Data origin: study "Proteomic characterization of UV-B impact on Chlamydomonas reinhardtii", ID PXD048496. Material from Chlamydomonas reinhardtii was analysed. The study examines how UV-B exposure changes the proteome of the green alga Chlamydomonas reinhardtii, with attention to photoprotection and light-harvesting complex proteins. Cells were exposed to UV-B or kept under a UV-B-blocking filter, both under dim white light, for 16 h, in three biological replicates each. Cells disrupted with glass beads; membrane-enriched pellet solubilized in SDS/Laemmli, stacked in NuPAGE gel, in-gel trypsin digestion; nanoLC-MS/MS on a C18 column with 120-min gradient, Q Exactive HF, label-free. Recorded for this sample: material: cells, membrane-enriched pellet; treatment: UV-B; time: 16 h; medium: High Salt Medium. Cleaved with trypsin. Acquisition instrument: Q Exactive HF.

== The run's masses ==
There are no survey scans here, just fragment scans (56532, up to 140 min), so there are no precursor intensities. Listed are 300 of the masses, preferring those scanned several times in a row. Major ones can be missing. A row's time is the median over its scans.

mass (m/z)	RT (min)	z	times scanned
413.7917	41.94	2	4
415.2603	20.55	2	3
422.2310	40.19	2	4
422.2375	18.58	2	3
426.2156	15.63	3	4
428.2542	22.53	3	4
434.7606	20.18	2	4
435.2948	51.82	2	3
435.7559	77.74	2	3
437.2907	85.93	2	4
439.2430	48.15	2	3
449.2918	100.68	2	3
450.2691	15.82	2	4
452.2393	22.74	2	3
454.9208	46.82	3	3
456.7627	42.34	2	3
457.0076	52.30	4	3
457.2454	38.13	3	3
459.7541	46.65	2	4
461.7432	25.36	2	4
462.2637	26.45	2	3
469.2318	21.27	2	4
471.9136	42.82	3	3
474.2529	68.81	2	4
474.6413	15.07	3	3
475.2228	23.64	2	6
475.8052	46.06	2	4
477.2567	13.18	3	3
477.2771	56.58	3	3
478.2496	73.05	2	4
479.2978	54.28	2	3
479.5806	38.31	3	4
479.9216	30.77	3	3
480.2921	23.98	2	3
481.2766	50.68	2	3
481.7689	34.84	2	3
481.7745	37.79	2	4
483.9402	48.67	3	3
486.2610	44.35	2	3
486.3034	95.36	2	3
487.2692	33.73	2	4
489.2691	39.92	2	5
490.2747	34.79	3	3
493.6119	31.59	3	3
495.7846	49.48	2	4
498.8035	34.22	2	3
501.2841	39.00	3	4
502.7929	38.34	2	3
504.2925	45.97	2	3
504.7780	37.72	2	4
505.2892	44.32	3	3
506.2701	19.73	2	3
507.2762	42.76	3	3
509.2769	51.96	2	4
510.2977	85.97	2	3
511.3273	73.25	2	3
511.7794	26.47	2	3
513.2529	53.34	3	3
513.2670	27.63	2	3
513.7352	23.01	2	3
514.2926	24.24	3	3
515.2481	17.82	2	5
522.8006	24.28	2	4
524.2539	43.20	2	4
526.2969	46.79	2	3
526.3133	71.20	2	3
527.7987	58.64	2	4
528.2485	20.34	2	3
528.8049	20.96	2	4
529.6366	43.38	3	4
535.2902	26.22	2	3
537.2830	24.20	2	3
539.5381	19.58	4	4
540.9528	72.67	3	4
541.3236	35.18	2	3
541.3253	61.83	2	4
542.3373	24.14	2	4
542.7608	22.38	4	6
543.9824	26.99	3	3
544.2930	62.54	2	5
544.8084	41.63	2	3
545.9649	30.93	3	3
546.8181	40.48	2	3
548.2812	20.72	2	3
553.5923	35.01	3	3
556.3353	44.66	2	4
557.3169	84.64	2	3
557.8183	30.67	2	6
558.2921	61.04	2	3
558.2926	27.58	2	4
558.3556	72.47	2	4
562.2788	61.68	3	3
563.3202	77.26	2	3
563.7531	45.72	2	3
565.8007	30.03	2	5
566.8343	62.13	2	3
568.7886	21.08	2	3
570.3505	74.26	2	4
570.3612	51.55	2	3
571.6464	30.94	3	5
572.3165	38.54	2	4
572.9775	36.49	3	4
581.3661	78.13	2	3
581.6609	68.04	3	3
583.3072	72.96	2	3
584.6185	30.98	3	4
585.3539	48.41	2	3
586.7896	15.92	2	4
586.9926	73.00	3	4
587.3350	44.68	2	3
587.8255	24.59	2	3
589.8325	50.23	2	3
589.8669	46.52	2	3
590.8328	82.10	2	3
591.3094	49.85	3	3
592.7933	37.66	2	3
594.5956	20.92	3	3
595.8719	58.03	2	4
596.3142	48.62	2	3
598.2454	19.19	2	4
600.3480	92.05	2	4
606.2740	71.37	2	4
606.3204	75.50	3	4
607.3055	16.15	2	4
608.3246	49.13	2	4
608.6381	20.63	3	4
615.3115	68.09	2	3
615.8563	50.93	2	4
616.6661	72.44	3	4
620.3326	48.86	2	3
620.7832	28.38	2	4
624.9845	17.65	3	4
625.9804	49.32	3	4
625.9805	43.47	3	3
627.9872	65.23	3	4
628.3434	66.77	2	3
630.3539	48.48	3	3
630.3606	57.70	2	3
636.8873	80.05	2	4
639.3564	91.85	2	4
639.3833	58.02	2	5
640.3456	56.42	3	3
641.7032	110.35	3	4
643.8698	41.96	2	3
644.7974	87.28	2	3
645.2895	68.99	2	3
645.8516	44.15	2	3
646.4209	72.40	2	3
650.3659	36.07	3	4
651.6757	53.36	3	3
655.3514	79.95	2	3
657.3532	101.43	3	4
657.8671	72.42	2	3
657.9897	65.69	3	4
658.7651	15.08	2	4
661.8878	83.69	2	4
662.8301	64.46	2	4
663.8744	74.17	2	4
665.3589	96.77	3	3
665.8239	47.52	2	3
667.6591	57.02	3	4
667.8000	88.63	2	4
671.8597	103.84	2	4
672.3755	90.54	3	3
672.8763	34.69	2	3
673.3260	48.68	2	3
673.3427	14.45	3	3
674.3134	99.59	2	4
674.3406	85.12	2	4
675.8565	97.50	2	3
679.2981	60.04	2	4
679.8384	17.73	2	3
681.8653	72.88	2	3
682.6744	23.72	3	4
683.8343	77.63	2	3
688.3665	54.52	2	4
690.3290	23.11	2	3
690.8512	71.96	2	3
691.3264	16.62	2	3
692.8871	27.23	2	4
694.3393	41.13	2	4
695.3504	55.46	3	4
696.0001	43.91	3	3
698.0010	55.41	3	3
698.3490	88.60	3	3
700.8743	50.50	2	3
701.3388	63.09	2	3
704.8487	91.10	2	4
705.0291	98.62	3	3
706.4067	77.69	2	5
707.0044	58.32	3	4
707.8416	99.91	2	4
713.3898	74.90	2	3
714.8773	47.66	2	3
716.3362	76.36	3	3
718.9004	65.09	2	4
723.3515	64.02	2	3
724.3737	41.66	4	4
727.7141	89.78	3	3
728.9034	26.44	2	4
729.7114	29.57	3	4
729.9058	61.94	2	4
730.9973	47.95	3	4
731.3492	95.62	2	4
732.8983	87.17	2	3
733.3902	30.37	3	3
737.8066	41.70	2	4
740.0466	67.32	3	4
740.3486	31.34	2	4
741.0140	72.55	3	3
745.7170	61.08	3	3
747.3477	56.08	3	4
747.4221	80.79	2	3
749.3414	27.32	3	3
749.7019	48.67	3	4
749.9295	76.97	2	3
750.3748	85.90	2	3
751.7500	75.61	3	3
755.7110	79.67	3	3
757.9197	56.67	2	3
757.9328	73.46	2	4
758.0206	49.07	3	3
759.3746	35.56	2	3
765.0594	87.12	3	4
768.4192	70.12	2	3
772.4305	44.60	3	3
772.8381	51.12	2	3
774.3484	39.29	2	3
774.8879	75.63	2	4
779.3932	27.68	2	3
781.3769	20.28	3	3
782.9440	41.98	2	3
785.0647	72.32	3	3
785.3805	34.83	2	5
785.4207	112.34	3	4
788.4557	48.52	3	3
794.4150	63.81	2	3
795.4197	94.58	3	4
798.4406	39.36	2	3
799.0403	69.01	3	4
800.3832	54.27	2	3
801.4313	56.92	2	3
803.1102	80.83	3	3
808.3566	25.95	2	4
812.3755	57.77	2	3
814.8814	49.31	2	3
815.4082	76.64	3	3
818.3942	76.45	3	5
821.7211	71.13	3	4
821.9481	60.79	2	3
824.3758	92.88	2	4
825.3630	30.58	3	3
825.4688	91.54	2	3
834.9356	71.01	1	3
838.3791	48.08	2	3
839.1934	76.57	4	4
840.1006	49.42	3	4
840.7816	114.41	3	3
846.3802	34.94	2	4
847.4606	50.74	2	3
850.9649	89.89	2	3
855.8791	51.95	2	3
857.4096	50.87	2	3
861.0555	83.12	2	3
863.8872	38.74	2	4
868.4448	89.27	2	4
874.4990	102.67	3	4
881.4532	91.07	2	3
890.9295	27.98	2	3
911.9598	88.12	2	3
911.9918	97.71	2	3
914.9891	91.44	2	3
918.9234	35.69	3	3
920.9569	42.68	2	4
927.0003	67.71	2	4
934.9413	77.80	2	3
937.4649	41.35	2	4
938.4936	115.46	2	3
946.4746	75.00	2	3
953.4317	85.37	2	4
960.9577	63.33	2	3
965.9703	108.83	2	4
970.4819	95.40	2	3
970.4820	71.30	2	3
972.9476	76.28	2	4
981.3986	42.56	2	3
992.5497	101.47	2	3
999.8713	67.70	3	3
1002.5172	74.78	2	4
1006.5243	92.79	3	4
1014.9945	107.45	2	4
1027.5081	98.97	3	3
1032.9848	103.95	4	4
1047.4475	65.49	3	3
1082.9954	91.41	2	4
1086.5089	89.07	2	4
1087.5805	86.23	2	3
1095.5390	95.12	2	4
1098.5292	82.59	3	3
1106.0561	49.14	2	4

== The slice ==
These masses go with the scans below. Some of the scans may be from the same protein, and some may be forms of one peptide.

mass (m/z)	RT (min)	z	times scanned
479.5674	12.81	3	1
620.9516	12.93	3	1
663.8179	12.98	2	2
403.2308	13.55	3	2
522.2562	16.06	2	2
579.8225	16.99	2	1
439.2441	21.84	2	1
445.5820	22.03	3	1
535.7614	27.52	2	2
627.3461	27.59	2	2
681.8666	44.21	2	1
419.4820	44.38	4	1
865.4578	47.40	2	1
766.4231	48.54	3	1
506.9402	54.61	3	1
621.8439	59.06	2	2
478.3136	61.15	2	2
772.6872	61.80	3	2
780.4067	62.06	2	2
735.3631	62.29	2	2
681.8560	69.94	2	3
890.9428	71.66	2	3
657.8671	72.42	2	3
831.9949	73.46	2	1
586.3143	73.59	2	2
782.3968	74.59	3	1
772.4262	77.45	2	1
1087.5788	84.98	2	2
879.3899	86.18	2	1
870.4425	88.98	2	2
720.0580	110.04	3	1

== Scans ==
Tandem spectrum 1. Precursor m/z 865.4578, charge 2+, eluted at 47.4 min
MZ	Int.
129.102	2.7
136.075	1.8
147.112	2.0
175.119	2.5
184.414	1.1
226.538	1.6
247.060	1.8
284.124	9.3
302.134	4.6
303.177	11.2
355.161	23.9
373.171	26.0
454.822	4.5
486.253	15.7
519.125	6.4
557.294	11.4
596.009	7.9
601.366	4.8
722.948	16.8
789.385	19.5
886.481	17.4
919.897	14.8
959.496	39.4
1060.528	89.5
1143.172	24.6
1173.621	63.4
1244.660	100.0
Fragment ions: 175.119 y1+ +R | 303.177 y2+ +Q | 789.385 y6+ | 959.496 y8+ +AV | 1060.528 y9+ +T | 1173.621 y10+ +L | 1244.660 y11+ +A | 302.134 b3+ +[Formyl]-TAT | 373.171 b4+ +A | 486.253 b5+ +L | 557.294 b6+ +A | 284.124 b3-H2O+ | 355.161 b4-H2O+
Proposed sequence: [Formyl]-TATALALTAVKNEDQR
How sure: probable, 85%
Close rivals: nothing close
Protein: 60S ribosomal protein L7a (CHLRE_12g529651v5, A0A2K3D4Q4)

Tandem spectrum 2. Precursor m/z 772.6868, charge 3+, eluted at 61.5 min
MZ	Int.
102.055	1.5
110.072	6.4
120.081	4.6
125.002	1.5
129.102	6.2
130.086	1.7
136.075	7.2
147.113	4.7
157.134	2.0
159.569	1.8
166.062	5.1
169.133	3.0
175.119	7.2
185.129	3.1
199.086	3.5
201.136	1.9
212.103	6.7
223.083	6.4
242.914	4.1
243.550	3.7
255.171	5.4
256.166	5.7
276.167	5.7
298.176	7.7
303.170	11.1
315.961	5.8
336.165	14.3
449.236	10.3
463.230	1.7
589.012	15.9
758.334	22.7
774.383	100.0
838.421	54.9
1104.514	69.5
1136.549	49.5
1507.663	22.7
Fragment ions: 147.113 y1+ +K | 838.421 y7+ | 1104.514 y9+ +HE | 166.062 b1+ +[Formyl]-H | 223.083 b2+ +G | 336.165 b3+ +L | 129.102 y1-H2O+ | 130.086 y1-NH3+ | 102.055 E immonium | 110.072 H immonium | 136.075 Y immonium
Proposed sequence: [Formyl]-HGLIC[Carbamidomethyl]M[Oxidation]EDLVHEIYTC[Carbamidomethyl]GPK
How sure: unlikely, 35%
Close rivals: nothing close
Protein: 60S ribosomal protein L7 (CHLRE_12g537800v5, A0A2K3D598), if the peptide is right

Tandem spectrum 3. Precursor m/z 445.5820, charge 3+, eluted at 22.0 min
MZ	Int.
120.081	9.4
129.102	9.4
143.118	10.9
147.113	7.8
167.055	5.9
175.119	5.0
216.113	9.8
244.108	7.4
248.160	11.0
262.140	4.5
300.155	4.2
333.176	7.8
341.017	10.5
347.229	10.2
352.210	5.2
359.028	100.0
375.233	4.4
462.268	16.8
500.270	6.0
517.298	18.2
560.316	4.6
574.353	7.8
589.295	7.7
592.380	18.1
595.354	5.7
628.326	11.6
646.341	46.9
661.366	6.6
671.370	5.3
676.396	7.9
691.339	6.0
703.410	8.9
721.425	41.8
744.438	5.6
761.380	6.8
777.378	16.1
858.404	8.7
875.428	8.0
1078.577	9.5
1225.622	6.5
Fragment ions: 147.113 y1+ +K | 248.160 y2+ +T | 347.229 y3+ +V | 574.353 y5+ +NL | 500.270 b4+ | 761.380 b6+ +FN | 875.428 b7+ +N | 129.102 y1-H2O+ | 671.370 y6-NH3+ | 858.404 b7-NH3+ | 120.081 F immonium
Proposed sequence: KLEEFNNLVTK
How sure: confident, 99%
Close rivals: nothing close
Protein: Uncharacterized protein (CHLRE_16g680000v5, A8J3U9)

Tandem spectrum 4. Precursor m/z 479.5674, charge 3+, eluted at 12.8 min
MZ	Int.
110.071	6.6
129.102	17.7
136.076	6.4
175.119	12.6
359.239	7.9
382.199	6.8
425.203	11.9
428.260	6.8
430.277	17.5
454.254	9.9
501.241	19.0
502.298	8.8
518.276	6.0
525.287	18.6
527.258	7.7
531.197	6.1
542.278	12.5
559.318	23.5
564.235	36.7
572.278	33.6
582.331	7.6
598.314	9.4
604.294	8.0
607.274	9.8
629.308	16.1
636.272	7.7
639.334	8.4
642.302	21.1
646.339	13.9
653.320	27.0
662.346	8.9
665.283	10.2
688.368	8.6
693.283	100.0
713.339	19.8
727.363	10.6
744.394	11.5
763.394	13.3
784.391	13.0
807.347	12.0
Fragment ions: 425.203 y3+ +YDK | 653.320 y5+ +EV | 642.302 b6+ | 713.339 b7+ +A | 129.102 y1-H2O+ | 136.076 Y immonium
Proposed sequence: MGRPAEAAEVYDK
How sure: probable, 90%
Close rivals: nothing close
Protein: Signal recognition particle subunit SRP72 (CHLRE_03g182500v5, A8JH66)

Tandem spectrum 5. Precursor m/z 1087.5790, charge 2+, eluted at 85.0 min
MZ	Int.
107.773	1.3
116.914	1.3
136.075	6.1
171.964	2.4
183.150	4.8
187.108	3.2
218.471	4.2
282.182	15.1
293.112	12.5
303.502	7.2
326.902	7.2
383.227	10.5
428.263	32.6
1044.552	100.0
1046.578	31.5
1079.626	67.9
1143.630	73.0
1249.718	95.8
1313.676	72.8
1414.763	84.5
Fragment ions: 428.263 y4+ | 1044.552 y10+ | 1143.630 y11+ +V | 1414.763 y14+ +TGL | 187.108 b2+ +SV | 1079.626 y11-CH4SO+ | 282.182 PLA internal | 293.112 YE internal | 383.227 PLAT internal | 136.075 Y immonium
Proposed sequence: SVYEPLATGLVAVDAM[Oxidation]IPVGR
How sure: probable, 90%
Close rivals: nothing close
Protein: ATP synthase subunit alpha, chloroplastic (atpA, P26526)

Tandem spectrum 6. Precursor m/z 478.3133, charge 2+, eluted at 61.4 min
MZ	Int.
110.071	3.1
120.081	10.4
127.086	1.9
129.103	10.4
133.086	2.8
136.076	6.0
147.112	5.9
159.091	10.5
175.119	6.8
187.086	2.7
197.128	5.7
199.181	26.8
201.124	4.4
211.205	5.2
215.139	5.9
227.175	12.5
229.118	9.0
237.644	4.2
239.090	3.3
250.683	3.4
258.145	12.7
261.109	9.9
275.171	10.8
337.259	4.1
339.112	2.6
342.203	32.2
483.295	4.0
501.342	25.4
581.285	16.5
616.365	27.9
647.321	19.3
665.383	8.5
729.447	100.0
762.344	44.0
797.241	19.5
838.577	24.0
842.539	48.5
Fragment ions: 147.112 y1+ +K | 275.171 y2+ +Q | 501.342 y4+ +LL | 616.365 y5+ +D | 729.447 y6+ +L | 842.539 y7+ +L | 227.175 b2+ +IL | 129.103 y1-H2O+ | 258.145 y2-NH3+ | 199.181 a2+ | 201.124 LD-CO internal | 229.118 LD internal | 342.203 LLD internal
Proposed sequence: ILLDLLQK
How sure: confident, 99%
Close rivals: nothing close
Protein: Uncharacterized protein (CHLRE_02g085950v5, A0A2K3E0W8)

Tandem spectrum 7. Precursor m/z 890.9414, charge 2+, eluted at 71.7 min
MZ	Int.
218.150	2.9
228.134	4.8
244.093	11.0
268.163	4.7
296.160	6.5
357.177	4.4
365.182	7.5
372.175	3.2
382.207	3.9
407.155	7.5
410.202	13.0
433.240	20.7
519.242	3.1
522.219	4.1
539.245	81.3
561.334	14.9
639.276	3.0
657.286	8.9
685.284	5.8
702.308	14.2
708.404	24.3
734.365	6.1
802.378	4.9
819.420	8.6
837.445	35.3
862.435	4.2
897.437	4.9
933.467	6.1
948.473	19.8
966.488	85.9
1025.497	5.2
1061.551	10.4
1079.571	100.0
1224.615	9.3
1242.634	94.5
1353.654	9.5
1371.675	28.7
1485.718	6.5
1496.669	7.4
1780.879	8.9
Fragment ions: 218.150 y2+ +AK | 433.240 y4+ +SQ | 561.334 y5+ +K | 708.404 y6+ +F | 837.445 y7+ +E | 966.488 y8+ +E | 1079.571 y9+ +L | 1242.634 y10+ +Y | 1371.675 y11+ +E | 1485.718 y12+ +N | 296.160 b3+ +[Gln->pyro-Glu]-QAI | 410.202 b4+ +N | 539.245 b5+ +E | 702.308 b6+ +Y | 948.473 y8-H2O+ | 1061.551 y9-H2O+ | 1224.615 y10-H2O+ | 734.365 y12-H2O++ | 522.219 b5-NH3+ | 685.284 b6-NH3+ | 268.163 a3+ | 382.207 a4+ | 1780.879 prec+ | 228.134 IN internal | 244.093 NE internal | 357.177 INE internal | 372.175 LEE internal | 407.155 NEY internal | 519.242 LEEF internal
Proposed sequence: [Gln->pyro-Glu]-QAINEYLEEFKSQAK
How sure: confident, 99%
Close rivals: nothing close
Protein: ATP synthase subunit alpha, chloroplastic (atpA, P26526)

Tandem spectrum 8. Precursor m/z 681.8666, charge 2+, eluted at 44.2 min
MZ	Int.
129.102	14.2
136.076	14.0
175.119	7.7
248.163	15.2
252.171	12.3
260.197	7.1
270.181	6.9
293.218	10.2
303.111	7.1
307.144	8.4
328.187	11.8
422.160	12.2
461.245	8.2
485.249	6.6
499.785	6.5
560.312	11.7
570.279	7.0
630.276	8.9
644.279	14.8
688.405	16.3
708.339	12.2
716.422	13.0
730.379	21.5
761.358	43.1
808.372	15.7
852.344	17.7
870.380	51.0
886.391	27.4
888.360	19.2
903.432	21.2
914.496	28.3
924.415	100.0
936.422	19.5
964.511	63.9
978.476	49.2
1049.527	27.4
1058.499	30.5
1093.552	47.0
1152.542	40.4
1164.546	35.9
Fragment ions: 248.163 y2+ +TK | 688.405 y6+ | 964.511 y8+ +EF | 1093.552 y9+ +E | 270.181 b2+ +[Formyl]-KL | 903.432 b7+ | 252.171 b2-H2O+ | 886.391 b7-NH3+ | 129.102 a1+
Proposed sequence: [Formyl]-KLEEFNNLVTK
How sure: unlikely, 30%
Close rivals: K[Formyl]LEEFNNLVTK - unlikely, 15%
Protein: Uncharacterized protein (CHLRE_16g680000v5, A8J3U9), if the peptide is right

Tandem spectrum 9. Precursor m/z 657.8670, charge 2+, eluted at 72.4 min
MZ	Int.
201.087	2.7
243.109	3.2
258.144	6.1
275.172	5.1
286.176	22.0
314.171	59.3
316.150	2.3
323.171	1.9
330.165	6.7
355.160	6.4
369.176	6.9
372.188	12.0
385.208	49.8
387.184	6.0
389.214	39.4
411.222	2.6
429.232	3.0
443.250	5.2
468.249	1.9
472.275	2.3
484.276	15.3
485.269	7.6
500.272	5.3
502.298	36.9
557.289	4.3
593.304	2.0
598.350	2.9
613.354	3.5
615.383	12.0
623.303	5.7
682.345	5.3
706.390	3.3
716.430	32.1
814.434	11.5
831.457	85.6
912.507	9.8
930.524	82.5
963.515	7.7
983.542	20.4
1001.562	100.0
Fragment ions: 275.172 y2+ +QK | 389.214 y3+ +N | 502.298 y4+ +L | 615.383 y5+ +I | 716.430 y6+ +T | 831.457 y7+ +D | 930.524 y8+ +V | 1001.562 y9+ +A | 201.087 b2+ +[Formyl]-TA | 314.171 b3+ +I | 385.208 b4+ +A | 484.276 b5+ +V | 258.144 y2-NH3+ | 372.188 y3-NH3+ | 485.269 y4-NH3+ | 598.350 y5-NH3+ | 814.434 y7-NH3+ | 912.507 y8-H2O+ | 983.542 y9-H2O+ | 682.345 b7-H2O+ | 286.176 a3+ | 243.109 NQ internal | 316.150 VDT internal | 330.165 DTI internal | 429.232 VDTI internal | 443.250 DTIL internal
Proposed sequence: [Formyl]-TAIAVDTILNQK
How sure: probable, 90%
Close rivals: nothing close
Protein: ATP synthase subunit alpha, chloroplastic (atpA, P26526)

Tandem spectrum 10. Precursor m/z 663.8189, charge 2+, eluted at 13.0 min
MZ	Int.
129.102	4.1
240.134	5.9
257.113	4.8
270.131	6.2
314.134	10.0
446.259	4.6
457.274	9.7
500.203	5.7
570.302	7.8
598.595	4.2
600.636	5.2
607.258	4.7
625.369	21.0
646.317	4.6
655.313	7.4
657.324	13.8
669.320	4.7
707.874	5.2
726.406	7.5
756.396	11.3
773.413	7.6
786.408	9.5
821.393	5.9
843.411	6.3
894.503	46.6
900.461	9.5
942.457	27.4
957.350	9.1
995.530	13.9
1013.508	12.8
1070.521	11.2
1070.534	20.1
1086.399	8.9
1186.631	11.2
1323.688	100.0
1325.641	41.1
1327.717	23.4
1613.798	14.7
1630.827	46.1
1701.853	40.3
Fragment ions: 570.302 y6+ | 657.324 y7+ +S | 756.396 y8+ +V | 942.457 y10+ +DA | 1013.508 y11+ +A | 1070.521 y12+ +G | 257.113 b2+ +[Formyl]-EV | 314.134 b3+ +G | 500.203 b5+ +AD | 129.102 y1-H2O+ | 655.313 prec-NH3++
Proposed sequence: [Formyl]-EVGADAVSHGATGK
How sure: likely, 80%
Close rivals: nothing close
Protein: argininosuccinate synthase (CHLRE_09g416050v5, A8J506), if the peptide is right

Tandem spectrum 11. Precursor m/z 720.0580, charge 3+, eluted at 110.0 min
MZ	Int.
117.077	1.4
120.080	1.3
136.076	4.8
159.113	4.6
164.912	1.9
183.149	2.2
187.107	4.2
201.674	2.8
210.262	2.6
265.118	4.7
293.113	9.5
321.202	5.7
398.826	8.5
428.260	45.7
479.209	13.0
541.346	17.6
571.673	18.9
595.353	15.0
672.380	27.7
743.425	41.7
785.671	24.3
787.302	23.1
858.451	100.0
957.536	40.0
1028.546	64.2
Relative to scan 5, the neutral mass is about 15.99 Da lighter. The peaks in common include scan 5's b2+ and y4+. Moved by the same mass: that scan's y10+ to 1028.546.
Fragment ions: 428.260 y4+ | 541.346 y5+ +I | 672.380 y6+ +M | 743.425 y7+ +A | 858.451 y8+ +D | 957.536 y9+ +V | 1028.546 y10+ +A | 187.107 b2+ +SV | 479.209 b4+ +YE | 159.113 a2+ | 265.118 YE-CO internal | 293.113 YE internal | 136.076 Y immonium
Proposed sequence: SVYEPLATGLVAVDAMIPVGR
How sure: probable, 90%
Close rivals: nothing close
Protein: ATP synthase subunit alpha, chloroplastic (atpA, P26526)

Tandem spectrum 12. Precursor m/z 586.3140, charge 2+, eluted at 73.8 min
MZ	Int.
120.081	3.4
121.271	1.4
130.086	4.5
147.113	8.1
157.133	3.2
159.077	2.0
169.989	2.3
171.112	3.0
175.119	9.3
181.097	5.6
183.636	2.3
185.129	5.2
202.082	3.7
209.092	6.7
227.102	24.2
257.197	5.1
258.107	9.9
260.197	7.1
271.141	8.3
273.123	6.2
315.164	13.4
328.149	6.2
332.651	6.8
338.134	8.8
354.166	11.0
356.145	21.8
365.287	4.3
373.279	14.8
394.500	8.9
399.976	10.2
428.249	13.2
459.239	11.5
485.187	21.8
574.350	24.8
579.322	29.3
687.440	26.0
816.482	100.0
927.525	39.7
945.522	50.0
Fragment ions: 147.113 y1+ +K | 260.197 y2+ +I | 373.279 y3+ +L | 574.350 y5+ +SN | 687.440 y6+ +L | 816.482 y7+ +E | 945.522 y8+ +E | 227.102 b2+ +[Formyl]-TP | 356.145 b3+ +E | 485.187 b4+ +E | 130.086 y1-NH3+ | 209.092 b2-H2O+ | 338.134 b3-H2O+ | 328.149 a3+ | 202.082 SN internal | 315.164 LSN internal | 428.249 LSNL internal
Proposed sequence: [Formyl]-TPEELSNLIK
How sure: probable, 85%
Close rivals: nothing close
Protein: ATP synthase subunit alpha, chloroplastic (atpA, P26526)

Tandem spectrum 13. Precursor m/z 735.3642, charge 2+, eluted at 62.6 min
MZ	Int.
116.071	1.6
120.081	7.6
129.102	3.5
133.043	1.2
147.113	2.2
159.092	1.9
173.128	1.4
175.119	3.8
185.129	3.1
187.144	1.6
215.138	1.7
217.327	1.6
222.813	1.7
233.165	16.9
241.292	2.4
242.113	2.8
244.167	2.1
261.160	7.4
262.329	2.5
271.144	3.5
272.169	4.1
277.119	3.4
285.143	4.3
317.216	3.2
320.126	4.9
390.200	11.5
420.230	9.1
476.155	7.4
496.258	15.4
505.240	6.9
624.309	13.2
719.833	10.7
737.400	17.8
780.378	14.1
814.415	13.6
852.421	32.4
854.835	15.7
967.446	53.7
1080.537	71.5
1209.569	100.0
Fragment ions: 175.119 y1+ +R | 496.258 y4+ +YGT | 624.309 y5+ +Q | 737.400 y6+ +L | 852.421 y7+ +D | 967.446 y8+ +D | 1080.537 y9+ +L | 1209.569 y10+ +E | 261.160 b2+ +LF | 390.200 b3+ +E | 233.165 a2+ | 277.119 FE internal | 120.081 F immonium
Proposed sequence: LFELDDLQYGTR
How sure: confident, 99%
Close rivals: nothing close
Protein: Uncharacterized protein (CHLRE_16g685573v5, A8JBB0)

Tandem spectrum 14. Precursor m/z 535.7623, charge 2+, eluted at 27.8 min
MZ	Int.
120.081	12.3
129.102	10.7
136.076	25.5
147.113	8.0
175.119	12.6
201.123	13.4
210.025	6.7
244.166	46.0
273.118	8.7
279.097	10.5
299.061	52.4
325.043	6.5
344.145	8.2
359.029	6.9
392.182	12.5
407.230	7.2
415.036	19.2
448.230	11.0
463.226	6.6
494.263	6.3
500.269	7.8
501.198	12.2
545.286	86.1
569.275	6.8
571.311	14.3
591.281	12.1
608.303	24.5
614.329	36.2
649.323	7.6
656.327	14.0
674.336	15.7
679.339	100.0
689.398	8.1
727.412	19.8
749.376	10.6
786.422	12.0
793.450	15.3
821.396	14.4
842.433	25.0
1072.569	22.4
Fragment ions: 147.113 y1+ +K | 244.166 y2+ +P | 407.230 y3+ +Y | 494.263 y4+ +S | 608.303 y5+ +N | 679.339 y6+ +A | 279.097 b2+ +[Formyl]-SY | 392.182 b3+ +L | 463.226 b4+ +A | 129.102 y1-H2O+ | 591.281 y5-NH3+ | 273.118 ANS internal | 136.076 Y immonium
Proposed sequence: [Formyl]-SYLANSYPK
How sure: probable, 90%
Close rivals: nothing close
Protein: ATP synthase subunit alpha, chloroplastic (atpA, P26526)

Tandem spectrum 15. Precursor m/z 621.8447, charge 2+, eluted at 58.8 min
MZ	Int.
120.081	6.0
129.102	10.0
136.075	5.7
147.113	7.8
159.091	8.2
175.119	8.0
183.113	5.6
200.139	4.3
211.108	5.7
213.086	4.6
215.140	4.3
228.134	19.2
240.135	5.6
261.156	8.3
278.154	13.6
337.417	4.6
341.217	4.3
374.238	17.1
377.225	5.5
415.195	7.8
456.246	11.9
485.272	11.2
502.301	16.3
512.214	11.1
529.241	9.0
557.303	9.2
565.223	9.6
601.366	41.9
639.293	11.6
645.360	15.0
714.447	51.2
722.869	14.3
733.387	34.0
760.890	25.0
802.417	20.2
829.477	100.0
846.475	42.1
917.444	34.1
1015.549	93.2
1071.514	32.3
Fragment ions: 147.113 y1+ +K | 261.156 y2+ +N | 374.238 y3+ +I | 502.301 y4+ +Q | 601.366 y5+ +V | 714.447 y6+ +I | 829.477 y7+ +D | 1015.549 y8+ +W | 228.134 b2+ +LN | 529.241 b4+ +WD | 129.102 y1-H2O+ | 485.272 y4-NH3+ | 211.108 b2-NH3+ | 512.214 b4-NH3+ | 200.139 a2+ | 341.217 IVQ internal | 415.195 WDI internal | 456.246 DIVQ internal | 159.091 W immonium
Proposed sequence: LNWDIVQINK
How sure: confident, 99%
Close rivals: nothing close
Protein: Uncharacterized protein (CHLRE_03g175500v5, A8IE17)

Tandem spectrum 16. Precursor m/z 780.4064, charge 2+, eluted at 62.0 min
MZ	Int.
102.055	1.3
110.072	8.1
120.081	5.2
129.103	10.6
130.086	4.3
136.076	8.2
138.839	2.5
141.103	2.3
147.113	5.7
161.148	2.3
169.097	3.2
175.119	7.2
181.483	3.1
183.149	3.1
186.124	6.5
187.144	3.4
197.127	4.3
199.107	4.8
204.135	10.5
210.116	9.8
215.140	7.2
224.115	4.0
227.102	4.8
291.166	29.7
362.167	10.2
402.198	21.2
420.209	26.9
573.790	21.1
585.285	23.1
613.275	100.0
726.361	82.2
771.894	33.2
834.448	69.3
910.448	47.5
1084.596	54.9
Fragment ions: 147.113 y1+ +K | 204.135 y2+ +G | 291.166 y3+ +S | 420.209 y4+ +E | 834.448 y8+ | 1084.596 y10+ +HI | 362.167 b3+ +[Formyl]-YGL | 613.275 b5+ +NH | 726.361 b6+ +I | 129.103 y1-H2O+ | 130.086 y1-NH3+ | 186.124 y2-H2O+ | 402.198 y4-H2O+ | 910.448 b8-H2O+ | 771.894 prec-NH3++ | 187.144 IT-CO internal | 197.127 IT-H2O internal | 215.140 IT internal | 102.055 E immonium | 110.072 H immonium | 136.076 Y immonium
Proposed sequence: [Formyl]-YGLNHITTLVESGK
How sure: probable, 90%
Close rivals: nothing close
Protein: 60S ribosomal protein L7a (CHLRE_12g529651v5, A0A2K3D4Q4)

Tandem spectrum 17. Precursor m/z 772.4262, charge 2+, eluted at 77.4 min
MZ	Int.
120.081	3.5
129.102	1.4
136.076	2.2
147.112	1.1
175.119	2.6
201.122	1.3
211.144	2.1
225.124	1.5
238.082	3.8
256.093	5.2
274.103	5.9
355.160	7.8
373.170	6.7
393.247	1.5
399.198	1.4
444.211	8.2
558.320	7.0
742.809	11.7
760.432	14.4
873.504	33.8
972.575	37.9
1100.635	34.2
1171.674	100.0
Fragment ions: 175.119 y1+ +R | 760.432 y6+ | 873.504 y7+ +L | 972.575 y8+ +V | 1100.635 y9+ +Q | 1171.674 y10+ +A | 274.103 b3+ +[Formyl]-ASS | 373.170 b4+ +V | 444.211 b5+ +A | 256.093 b3-H2O+ | 355.160 b4-H2O+
Proposed sequence: [Formyl]-ASSVAQVLNTLKER
How sure: probable, 85%
Close rivals: nothing close
Protein: ATP synthase subunit alpha, chloroplastic (atpA, P26526)

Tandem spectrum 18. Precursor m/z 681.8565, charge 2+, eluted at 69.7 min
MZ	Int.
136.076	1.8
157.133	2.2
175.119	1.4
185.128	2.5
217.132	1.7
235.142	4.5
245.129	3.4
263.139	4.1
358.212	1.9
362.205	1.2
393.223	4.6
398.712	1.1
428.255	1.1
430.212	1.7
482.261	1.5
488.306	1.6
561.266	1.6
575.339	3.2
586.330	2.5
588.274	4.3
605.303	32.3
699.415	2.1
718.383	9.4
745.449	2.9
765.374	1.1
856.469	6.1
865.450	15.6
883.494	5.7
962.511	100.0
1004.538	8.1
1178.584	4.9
Fragment ions: 175.119 y1+ +R | 393.223 y3+ +AF | 605.303 y5+ +PD | 718.383 y6+ +L | 865.450 y7+ +F | 962.511 y8+ +P | 1178.584 y10+ +TD | 185.128 b2+ +LA | 588.274 y5-NH3+ | 157.133 a2+ | 217.132 PF-CO internal | 245.129 PF internal | 358.212 PFL internal
Proposed sequence: LATDPFLPDAFR
How sure: confident, 99%
Close rivals: nothing close
Protein: Uncharacterized protein (CHLRE_16g680000v5, A8J3U9)

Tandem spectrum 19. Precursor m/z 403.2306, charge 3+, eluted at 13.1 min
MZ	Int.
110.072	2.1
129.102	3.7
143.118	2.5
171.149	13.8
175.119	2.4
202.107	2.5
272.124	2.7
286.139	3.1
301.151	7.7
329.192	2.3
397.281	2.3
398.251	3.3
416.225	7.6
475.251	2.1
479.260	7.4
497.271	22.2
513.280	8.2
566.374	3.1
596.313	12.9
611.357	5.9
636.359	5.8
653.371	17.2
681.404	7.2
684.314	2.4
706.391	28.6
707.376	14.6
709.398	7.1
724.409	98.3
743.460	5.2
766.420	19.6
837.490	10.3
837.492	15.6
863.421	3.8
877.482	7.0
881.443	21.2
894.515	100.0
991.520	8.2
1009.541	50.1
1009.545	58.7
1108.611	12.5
Fragment ions: 301.151 y3+ +D[Dehydrated]GK | 497.271 y5+ +PV | 653.371 y6+ +R | 724.409 y7+ +A | 837.492 y8+ +L | 894.515 y9+ +G | 1009.541 y10+ +D | 1108.611 y11+ +V | 129.102 y1-H2O+ | 479.260 y5-H2O+ | 707.376 y7-NH3+ | 877.482 y9-NH3+ | 171.149 a2+ | 272.124 VDG internal | 286.139 DGL internal | 398.251 GLAR internal
Proposed sequence: VVDGLARPVD[Dehydrated]GK
How sure: probable, 85%
Close rivals: nothing close
Protein: ATP synthase subunit alpha, chloroplastic (atpA, P26526)

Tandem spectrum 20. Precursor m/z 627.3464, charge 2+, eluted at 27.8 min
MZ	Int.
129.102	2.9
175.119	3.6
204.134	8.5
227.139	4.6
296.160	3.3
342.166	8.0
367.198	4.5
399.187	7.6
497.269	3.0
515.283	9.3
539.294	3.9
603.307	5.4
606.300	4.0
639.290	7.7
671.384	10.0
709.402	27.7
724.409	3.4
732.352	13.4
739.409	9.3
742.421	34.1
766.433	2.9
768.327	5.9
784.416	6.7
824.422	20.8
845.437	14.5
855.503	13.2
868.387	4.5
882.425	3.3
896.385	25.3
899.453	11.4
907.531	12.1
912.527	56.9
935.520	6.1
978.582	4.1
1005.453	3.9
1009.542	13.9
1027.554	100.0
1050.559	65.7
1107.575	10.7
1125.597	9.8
Fragment ions: 204.134 y2+ +GK | 515.283 y5+ +PVD | 671.384 y6+ +R | 742.421 y7+ +A | 855.503 y8+ +L | 912.527 y9+ +G | 1027.554 y10+ +D | 227.139 b2+ +[Formyl]-VV | 342.166 b3+ +D | 399.187 b4+ +G | 739.409 b7+ +LAR | 1050.559 b10+ +PVD | 1107.575 b11+ +G | 129.102 y1-H2O+ | 497.269 y5-H2O+ | 724.409 y7-H2O+ | 1009.542 y10-H2O+
Proposed sequence: [Formyl]-VVDGLARPVDGK
How sure: likely, 75%
Close rivals: nothing close
Protein: ATP synthase subunit alpha, chloroplastic (atpA, P26526), if the peptide is right

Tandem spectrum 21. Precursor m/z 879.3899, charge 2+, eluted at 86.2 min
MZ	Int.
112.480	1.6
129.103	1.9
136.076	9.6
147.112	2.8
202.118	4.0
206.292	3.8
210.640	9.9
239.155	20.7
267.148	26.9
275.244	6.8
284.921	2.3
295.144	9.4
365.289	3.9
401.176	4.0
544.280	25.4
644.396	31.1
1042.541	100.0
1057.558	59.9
Fragment ions: 147.112 y1+ +K | 544.280 y4+ +SYF | 295.144 b2+ +FF | 129.103 y1-H2O+ | 267.148 a2+ | 136.076 Y immonium
Proposed sequence: FFYDYSLYDSYFK
How sure: probable, 90%
Close rivals: nothing close
Protein: Uncharacterized protein (CHLRE_09g395350v5, A0A2K3DD83)

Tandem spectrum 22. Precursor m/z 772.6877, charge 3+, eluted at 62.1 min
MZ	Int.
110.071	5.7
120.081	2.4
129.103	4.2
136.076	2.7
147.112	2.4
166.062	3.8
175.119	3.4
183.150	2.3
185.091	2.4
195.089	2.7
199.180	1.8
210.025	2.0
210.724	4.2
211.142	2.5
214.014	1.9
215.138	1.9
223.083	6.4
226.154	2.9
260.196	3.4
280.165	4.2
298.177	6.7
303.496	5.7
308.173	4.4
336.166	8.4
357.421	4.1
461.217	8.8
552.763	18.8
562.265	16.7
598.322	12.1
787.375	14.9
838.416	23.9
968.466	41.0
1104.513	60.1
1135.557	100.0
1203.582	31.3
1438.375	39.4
Fragment ions: 147.112 y1+ +K | 461.217 y4+ +C[Carbamidomethyl]GP | 562.265 y5+ +T | 838.416 y7+ +IY | 1104.513 y9+ +HE | 552.763 y9++ | 1203.582 y10+ +V | 166.062 b1+ +[Formyl]-H | 223.083 b2+ +G | 336.166 b3+ +L | 129.103 y1-H2O+ | 226.154 y2-H2O+ | 195.089 a2+ | 308.173 a3+ | 110.071 H immonium | 136.076 Y immonium
Proposed sequence: [Formyl]-HGLIC[Carbamidomethyl]M[Oxidation]EDLVHEIYTC[Carbamidomethyl]GPK
How sure: likely, 80%
Close rivals: nothing close
Protein: 60S ribosomal protein L7 (CHLRE_12g537800v5, A0A2K3D598), if the peptide is right

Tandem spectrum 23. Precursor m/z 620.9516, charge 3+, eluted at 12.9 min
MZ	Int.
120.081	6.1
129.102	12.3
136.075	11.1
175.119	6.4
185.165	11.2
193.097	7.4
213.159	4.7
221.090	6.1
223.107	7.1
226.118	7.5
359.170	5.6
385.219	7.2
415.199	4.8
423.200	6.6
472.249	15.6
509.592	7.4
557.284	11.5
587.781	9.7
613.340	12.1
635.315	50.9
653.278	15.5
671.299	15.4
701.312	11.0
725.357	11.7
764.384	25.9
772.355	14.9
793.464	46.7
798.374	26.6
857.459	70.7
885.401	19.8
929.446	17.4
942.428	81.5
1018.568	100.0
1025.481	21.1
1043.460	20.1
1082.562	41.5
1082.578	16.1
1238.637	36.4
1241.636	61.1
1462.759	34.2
Fragment ions: 385.219 y3+ +HTK | 472.249 y4+ +S | 635.315 y5+ +Y | 798.374 y6+ +Y | 885.401 y7+ +S | 942.428 y8+ +G | 1043.460 y9+ +T | 701.312 y12++ +PNF | 671.299 b6+ | 129.102 y1-H2O+ | 1025.481 y9-H2O+ | 653.278 b6-H2O+ | 359.170 PNF internal | 120.081 F immonium | 136.075 Y immonium
Proposed sequence: ESDKPNFTGSYYSHTK
How sure: confident, 99%
Close rivals: nothing close
Protein: NAD-dependent epimerase/dehydratase (EZY22, A2PZD2)

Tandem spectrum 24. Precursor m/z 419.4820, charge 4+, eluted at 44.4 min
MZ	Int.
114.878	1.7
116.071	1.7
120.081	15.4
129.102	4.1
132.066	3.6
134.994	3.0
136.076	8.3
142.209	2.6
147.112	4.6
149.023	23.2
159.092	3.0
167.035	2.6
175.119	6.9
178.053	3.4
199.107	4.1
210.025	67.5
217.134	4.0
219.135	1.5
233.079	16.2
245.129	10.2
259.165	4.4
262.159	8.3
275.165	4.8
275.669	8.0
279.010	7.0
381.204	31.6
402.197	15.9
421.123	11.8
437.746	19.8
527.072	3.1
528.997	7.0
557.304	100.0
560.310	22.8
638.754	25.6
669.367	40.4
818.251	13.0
Fragment ions: 175.119 y1+ +R | 275.165 y4++ +AFR | 381.204 y6++ +PD | 437.746 y7++ +L | 557.304 b5+ | 120.081 F immonium
Proposed sequence: RLATDPFLPDAFRR
How sure: probable, 90%
Close rivals: nothing close
Protein: Uncharacterized protein (CHLRE_16g680000v5, A8J3U9)

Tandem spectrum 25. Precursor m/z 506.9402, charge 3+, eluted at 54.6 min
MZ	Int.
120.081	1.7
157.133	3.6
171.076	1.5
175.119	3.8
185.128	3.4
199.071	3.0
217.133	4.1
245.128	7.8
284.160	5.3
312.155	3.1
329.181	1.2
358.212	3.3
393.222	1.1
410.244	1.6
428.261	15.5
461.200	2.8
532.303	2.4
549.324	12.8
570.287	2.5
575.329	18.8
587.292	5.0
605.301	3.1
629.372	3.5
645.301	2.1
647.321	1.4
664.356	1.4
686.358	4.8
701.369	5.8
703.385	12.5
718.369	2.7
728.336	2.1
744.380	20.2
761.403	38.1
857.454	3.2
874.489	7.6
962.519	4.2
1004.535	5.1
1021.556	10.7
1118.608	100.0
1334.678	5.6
Relative to scan 18, the neutral mass is about 156.10 Da heavier. The peaks in common include that scan's b2+ and y1+. Moved by the same mass: scan 18's y3+ to 549.324 (y4+ here), y5+ to 761.403 (y6+ here), y6+ to 874.489 (y7+ here), y7+ to 1021.556 (y8+ here), y8+ to 1118.608 (y9+ here).
Fragment ions: 175.119 y1+ +R | 549.324 y4+ +AFR | 664.356 y5+ +D | 761.403 y6+ +P | 874.489 y7+ +L | 1021.556 y8+ +F | 1118.608 y9+ +P | 1334.678 y11+ +TD | 185.128 b2+ +LA | 532.303 y4-NH3+ | 647.321 y5-NH3+ | 744.380 y6-NH3+ | 857.454 y7-NH3+ | 1004.535 y8-NH3+ | 157.133 a2+ | 217.133 PF-CO internal | 245.128 PF internal | 358.212 PFL internal | 461.200 TDPF internal | 570.287 PFLPD internal | 587.292 PDAFR internal | 120.081 F immonium
Proposed sequence: LATDPFLPDAFRR
How sure: confident, 99%
Close rivals: nothing close
Protein: Uncharacterized protein (CHLRE_16g680000v5, A8J3U9)

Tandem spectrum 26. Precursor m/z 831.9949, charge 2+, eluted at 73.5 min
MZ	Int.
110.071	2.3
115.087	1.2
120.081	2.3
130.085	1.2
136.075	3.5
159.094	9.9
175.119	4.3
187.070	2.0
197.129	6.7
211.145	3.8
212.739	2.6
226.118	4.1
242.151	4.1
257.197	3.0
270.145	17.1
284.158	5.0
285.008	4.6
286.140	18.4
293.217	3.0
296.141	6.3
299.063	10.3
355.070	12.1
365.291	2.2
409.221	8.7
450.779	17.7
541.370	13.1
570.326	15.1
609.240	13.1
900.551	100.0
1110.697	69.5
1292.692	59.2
Fragment ions: 541.370 y5+ | 900.551 y8+ +PVY | 450.779 y8++ | 1110.697 y10+ +PL | 187.070 b2+ +AD | 286.140 b3+ +V | 130.085 y1-NH3+ | 197.129 PV internal | 211.145 PL internal | 570.326 PLPVY internal | 136.075 Y immonium
Proposed sequence: ADVAPVPLPVYPVVVK
How sure: probable, 90%
Close rivals: nothing close
Protein: Rieske-like [2Fe-2S] domain-containing protein (CHLRE_09g395650v5, A8IZY2)

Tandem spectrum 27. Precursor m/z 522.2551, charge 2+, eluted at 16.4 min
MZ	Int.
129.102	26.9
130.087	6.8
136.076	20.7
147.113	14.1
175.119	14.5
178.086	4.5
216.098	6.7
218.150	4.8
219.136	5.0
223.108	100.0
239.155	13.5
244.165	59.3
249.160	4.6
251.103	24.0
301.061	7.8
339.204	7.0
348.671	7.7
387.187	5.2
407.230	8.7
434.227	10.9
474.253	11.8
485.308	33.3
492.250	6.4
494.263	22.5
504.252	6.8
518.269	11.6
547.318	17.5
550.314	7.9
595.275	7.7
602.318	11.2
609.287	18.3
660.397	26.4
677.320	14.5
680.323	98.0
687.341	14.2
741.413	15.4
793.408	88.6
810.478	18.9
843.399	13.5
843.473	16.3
Compared with scan 14, this peptide measures about 27.01 Da lighter. Shared peaks include that scan's y1+, y2+, y3+ and y4+.
Fragment ions: 147.113 y1+ +K | 244.165 y2+ +P | 407.230 y3+ +Y | 494.263 y4+ +S | 609.287 y5+ +N[Deamidated] | 680.323 y6+ +A | 793.408 y7+ +L | 251.103 b2+ +SY | 129.102 y1-H2O+ | 130.087 y1-NH3+ | 223.108 a2+ | 387.187 LAN[Deamidated]S internal | 136.076 Y immonium
Proposed sequence: SYLAN[Deamidated]SYPK
How sure: confident, 99%
Close rivals: nothing close
Protein: ATP synthase subunit alpha, chloroplastic (atpA, P26526)

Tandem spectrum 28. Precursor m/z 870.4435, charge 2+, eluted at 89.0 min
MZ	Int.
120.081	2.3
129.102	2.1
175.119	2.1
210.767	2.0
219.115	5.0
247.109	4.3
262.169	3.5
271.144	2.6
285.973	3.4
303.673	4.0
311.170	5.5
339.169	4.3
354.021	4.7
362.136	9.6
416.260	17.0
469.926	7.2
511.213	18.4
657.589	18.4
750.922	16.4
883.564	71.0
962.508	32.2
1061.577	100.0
Fragment ions: 175.119 y1+ +R | 416.260 y4+ +GIA | 962.508 y9+ | 1061.577 y10+ +V | 247.109 b2+ +M[Oxidation]V | 362.136 b3+ +D | 219.115 a2+ | 120.081 F immonium
Proposed sequence: M[Oxidation]VDFGIVFQVGDGIAR
How sure: probable, 90%
Close rivals: nothing close
Protein: ATP synthase subunit alpha, chloroplastic (atpA, P26526)

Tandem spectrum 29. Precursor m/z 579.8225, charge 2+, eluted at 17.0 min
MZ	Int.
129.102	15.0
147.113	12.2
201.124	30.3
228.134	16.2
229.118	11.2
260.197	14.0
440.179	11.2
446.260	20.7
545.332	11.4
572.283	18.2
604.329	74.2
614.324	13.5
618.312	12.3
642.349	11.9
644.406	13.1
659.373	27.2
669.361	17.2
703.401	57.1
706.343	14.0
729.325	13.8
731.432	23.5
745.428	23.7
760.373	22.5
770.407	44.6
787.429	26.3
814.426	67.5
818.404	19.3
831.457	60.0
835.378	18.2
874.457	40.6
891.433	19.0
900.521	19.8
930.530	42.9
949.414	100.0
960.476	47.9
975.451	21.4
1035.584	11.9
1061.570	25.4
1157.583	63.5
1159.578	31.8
Fragment ions: 147.113 y1+ +K | 260.197 y2+ +L | 604.329 y5+ +SQE | 703.401 y6+ +V | 831.457 y7+ +Q | 930.530 y8+ +V | 229.118 b2+ +EV | 642.349 b6+ | 770.407 b7+ +Q | 129.102 y1-H2O+ | 814.426 y7-NH3+ | 201.124 a2+
Proposed sequence: EVVQVSQELK
How sure: confident, 99%
Close rivals: nothing close
Protein: Uncharacterized protein (CHLRE_08g371650v5, A0A2K3DHB0)

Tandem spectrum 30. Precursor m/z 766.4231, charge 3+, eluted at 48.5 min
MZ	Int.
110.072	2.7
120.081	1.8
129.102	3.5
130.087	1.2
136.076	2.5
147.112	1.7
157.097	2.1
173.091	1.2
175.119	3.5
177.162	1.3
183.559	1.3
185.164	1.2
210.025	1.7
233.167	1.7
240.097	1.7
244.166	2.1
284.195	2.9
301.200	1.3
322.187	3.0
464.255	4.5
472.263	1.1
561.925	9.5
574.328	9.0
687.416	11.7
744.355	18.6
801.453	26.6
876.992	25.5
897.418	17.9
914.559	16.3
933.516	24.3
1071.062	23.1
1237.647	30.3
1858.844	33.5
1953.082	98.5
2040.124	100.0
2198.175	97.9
Fragment ions: 175.119 y1+ +R | 574.328 y5+ | 687.416 y6+ +L | 801.453 y7+ +N | 914.559 y8+ +L | 876.992 y15++ | 933.516 y16++ +L | 1953.082 y17+ +S | 2040.124 y18+ +S | 2198.175 y20+ +GT | 157.097 b2+ +VG | 129.102 a2+
Proposed sequence: VGTSSLVRPEQQTLNLTNLAR
How sure: confident, 99%
Close rivals: nothing close
Protein: PUA domain-containing protein (CHLRE_17g705850v5, A0A2K3CPA9)

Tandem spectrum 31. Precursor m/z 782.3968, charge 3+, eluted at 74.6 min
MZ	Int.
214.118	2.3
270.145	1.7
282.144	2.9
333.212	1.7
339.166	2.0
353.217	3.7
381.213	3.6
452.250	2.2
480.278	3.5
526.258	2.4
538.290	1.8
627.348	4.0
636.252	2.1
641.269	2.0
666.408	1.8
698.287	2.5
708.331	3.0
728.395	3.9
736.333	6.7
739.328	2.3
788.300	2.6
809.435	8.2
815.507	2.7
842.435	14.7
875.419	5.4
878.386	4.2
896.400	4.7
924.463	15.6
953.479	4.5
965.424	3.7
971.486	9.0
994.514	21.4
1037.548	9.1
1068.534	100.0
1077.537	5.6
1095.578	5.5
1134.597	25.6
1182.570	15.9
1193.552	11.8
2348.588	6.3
Fragment ions: 538.290 y4+ | 809.435 y7+ +GTI | 924.463 y8+ +D | 1037.548 y9+ +L | 1134.597 y10+ +P | 994.514 y19++ | 641.269 b6+ | 698.287 b7+ +G | 896.400 b9+ +PT | 878.386 b9-H2O+ | 1193.552 b12-H2O+
Proposed sequence: IEDGPEGPTITTPLDGTIYDLK
How sure: probable, 90%
Close rivals: nothing close
Protein: Rieske-like [2Fe-2S] domain-containing protein (CHLRE_09g395650v5, A8IZY2)

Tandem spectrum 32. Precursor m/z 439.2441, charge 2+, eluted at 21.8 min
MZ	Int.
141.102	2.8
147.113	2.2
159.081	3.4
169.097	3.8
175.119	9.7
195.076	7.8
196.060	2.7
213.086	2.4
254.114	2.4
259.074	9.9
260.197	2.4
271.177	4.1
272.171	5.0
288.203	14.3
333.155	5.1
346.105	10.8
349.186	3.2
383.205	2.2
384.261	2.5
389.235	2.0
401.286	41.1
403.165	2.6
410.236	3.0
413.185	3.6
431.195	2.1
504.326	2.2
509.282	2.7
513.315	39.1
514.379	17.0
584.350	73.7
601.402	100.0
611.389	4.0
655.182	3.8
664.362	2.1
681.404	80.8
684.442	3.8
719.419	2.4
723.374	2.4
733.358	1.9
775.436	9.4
Fragment ions: 175.119 y1+ +R | 288.203 y2+ +L | 401.286 y3+ +L | 601.402 y5+ +SL | 271.177 y2-NH3+ | 384.261 y3-NH3+ | 684.442 y6-CH4SO+ | 213.086 b2-CH4SO+ | 259.074 b2-H2O+ | 346.105 b3-H2O+
Proposed sequence: EM[Oxidation]SLLLR
How sure: confident, 99%
Close rivals: nothing close
Protein: ATP synthase subunit alpha, chloroplastic (atpA, P26526)

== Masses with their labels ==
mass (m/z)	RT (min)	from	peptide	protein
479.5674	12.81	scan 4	MGRPAEAAEVYDK	Signal recognition particle subunit SRP72 (A8JH66)
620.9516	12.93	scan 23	ESDKPNFTGSYYSHTK	EZY22
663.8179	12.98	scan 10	[Formyl]-EVGADAVSHGATGK (uncertain)	argininosuccinate synthase (A8J506), if the peptide is right
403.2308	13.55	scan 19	VVDGLARPVD[Dehydrated]GK	atpA
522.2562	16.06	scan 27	SYLAN[Deamidated]SYPK	atpA
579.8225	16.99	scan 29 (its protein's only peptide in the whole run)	EVVQVSQELK	Uncharacterized protein (A0A2K3DHB0) (rests on one peptide)
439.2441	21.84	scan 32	EM[Oxidation]SLLLR	atpA
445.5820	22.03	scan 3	KLEEFNNLVTK	Uncharacterized protein (A8J3U9)
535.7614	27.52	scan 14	[Formyl]-SYLANSYPK	atpA
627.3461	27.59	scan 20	[Formyl]-VVDGLARPVDGK (uncertain)	atpA, if the peptide is right
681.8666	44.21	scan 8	[Formyl]-KLEEFNNLVTK (only a guess)	Uncharacterized protein (A8J3U9), if the peptide is right
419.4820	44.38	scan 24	RLATDPFLPDAFRR	Uncharacterized protein (A8J3U9)
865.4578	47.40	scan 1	[Formyl]-TATALALTAVKNEDQR	60S ribosomal protein L7a (A0A2K3D4Q4)
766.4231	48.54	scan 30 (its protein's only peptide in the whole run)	VGTSSLVRPEQQTLNLTNLAR	PUA domain-containing protein (A0A2K3CPA9) (rests on one peptide)
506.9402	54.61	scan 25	LATDPFLPDAFRR	Uncharacterized protein (A8J3U9)
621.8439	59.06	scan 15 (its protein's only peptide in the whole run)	LNWDIVQINK	Uncharacterized protein (A8IE17) (rests on one peptide)
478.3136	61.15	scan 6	ILLDLLQK	Uncharacterized protein (A0A2K3E0W8)
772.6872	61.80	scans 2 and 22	[Formyl]-HGLIC[Carbamidomethyl]M[Oxidation]EDLVHEIYTC[Carbamidomethyl]GPK (uncertain)	60S ribosomal protein L7 (A0A2K3D598), if the peptide is right
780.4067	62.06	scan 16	[Formyl]-YGLNHITTLVESGK	60S ribosomal protein L7a (A0A2K3D4Q4)
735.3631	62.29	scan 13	LFELDDLQYGTR	Uncharacterized protein (A8JBB0)
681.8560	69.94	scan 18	LATDPFLPDAFR	Uncharacterized protein (A8J3U9)
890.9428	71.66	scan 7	[Gln->pyro-Glu]-QAINEYLEEFKSQAK	atpA
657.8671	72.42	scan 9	[Formyl]-TAIAVDTILNQK	atpA
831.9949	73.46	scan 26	ADVAPVPLPVYPVVVK	Rieske-like [2Fe-2S] domain-containing protein (A8IZY2)
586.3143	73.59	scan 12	[Formyl]-TPEELSNLIK	atpA
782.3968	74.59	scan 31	IEDGPEGPTITTPLDGTIYDLK	Rieske-like [2Fe-2S] domain-containing protein (A8IZY2)
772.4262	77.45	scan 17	[Formyl]-ASSVAQVLNTLKER	atpA
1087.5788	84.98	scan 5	SVYEPLATGLVAVDAM[Oxidation]IPVGR	atpA
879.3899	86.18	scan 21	FFYDYSLYDSYFK	Uncharacterized protein (A0A2K3DD83)
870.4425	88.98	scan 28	M[Oxidation]VDFGIVFQVGDGIAR	atpA
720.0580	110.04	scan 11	SVYEPLATGLVAVDAMIPVGR	atpA

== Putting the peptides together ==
- Scans 1 and 16: 2 peptides of 60S ribosomal protein L7a (CHLRE_12g529651v5, A0A2K3D4Q4). These scans cover residues 67-80 and 127-142 of its 193 residues.
- Scans 3, 18, 24 and 25: 4 peptides of Uncharacterized protein (CHLRE_16g680000v5, A8J3U9). These scans cover residues 92-105 and 217-227 of its 233 residues. Scan 8 may belong here too.
- Scans 5, 7, 9, 11, 12, 14, 17, 19, 27, 28 and 32: 9 peptides of ATP synthase subunit alpha, chloroplastic (atpA, P26526). These scans cover residues 5-14, 26-41, 108-119, 142-162, 177-188, 203-216, 273-279, 463-471 and 492-506 of its 508 residues. Scan 20 may belong here too.
- Scans 26 and 31: 2 peptides of Rieske-like [2Fe-2S] domain-containing protein (CHLRE_09g395650v5, A8IZY2). These scans cover residues 144-165 and 189-204 of its 214 residues.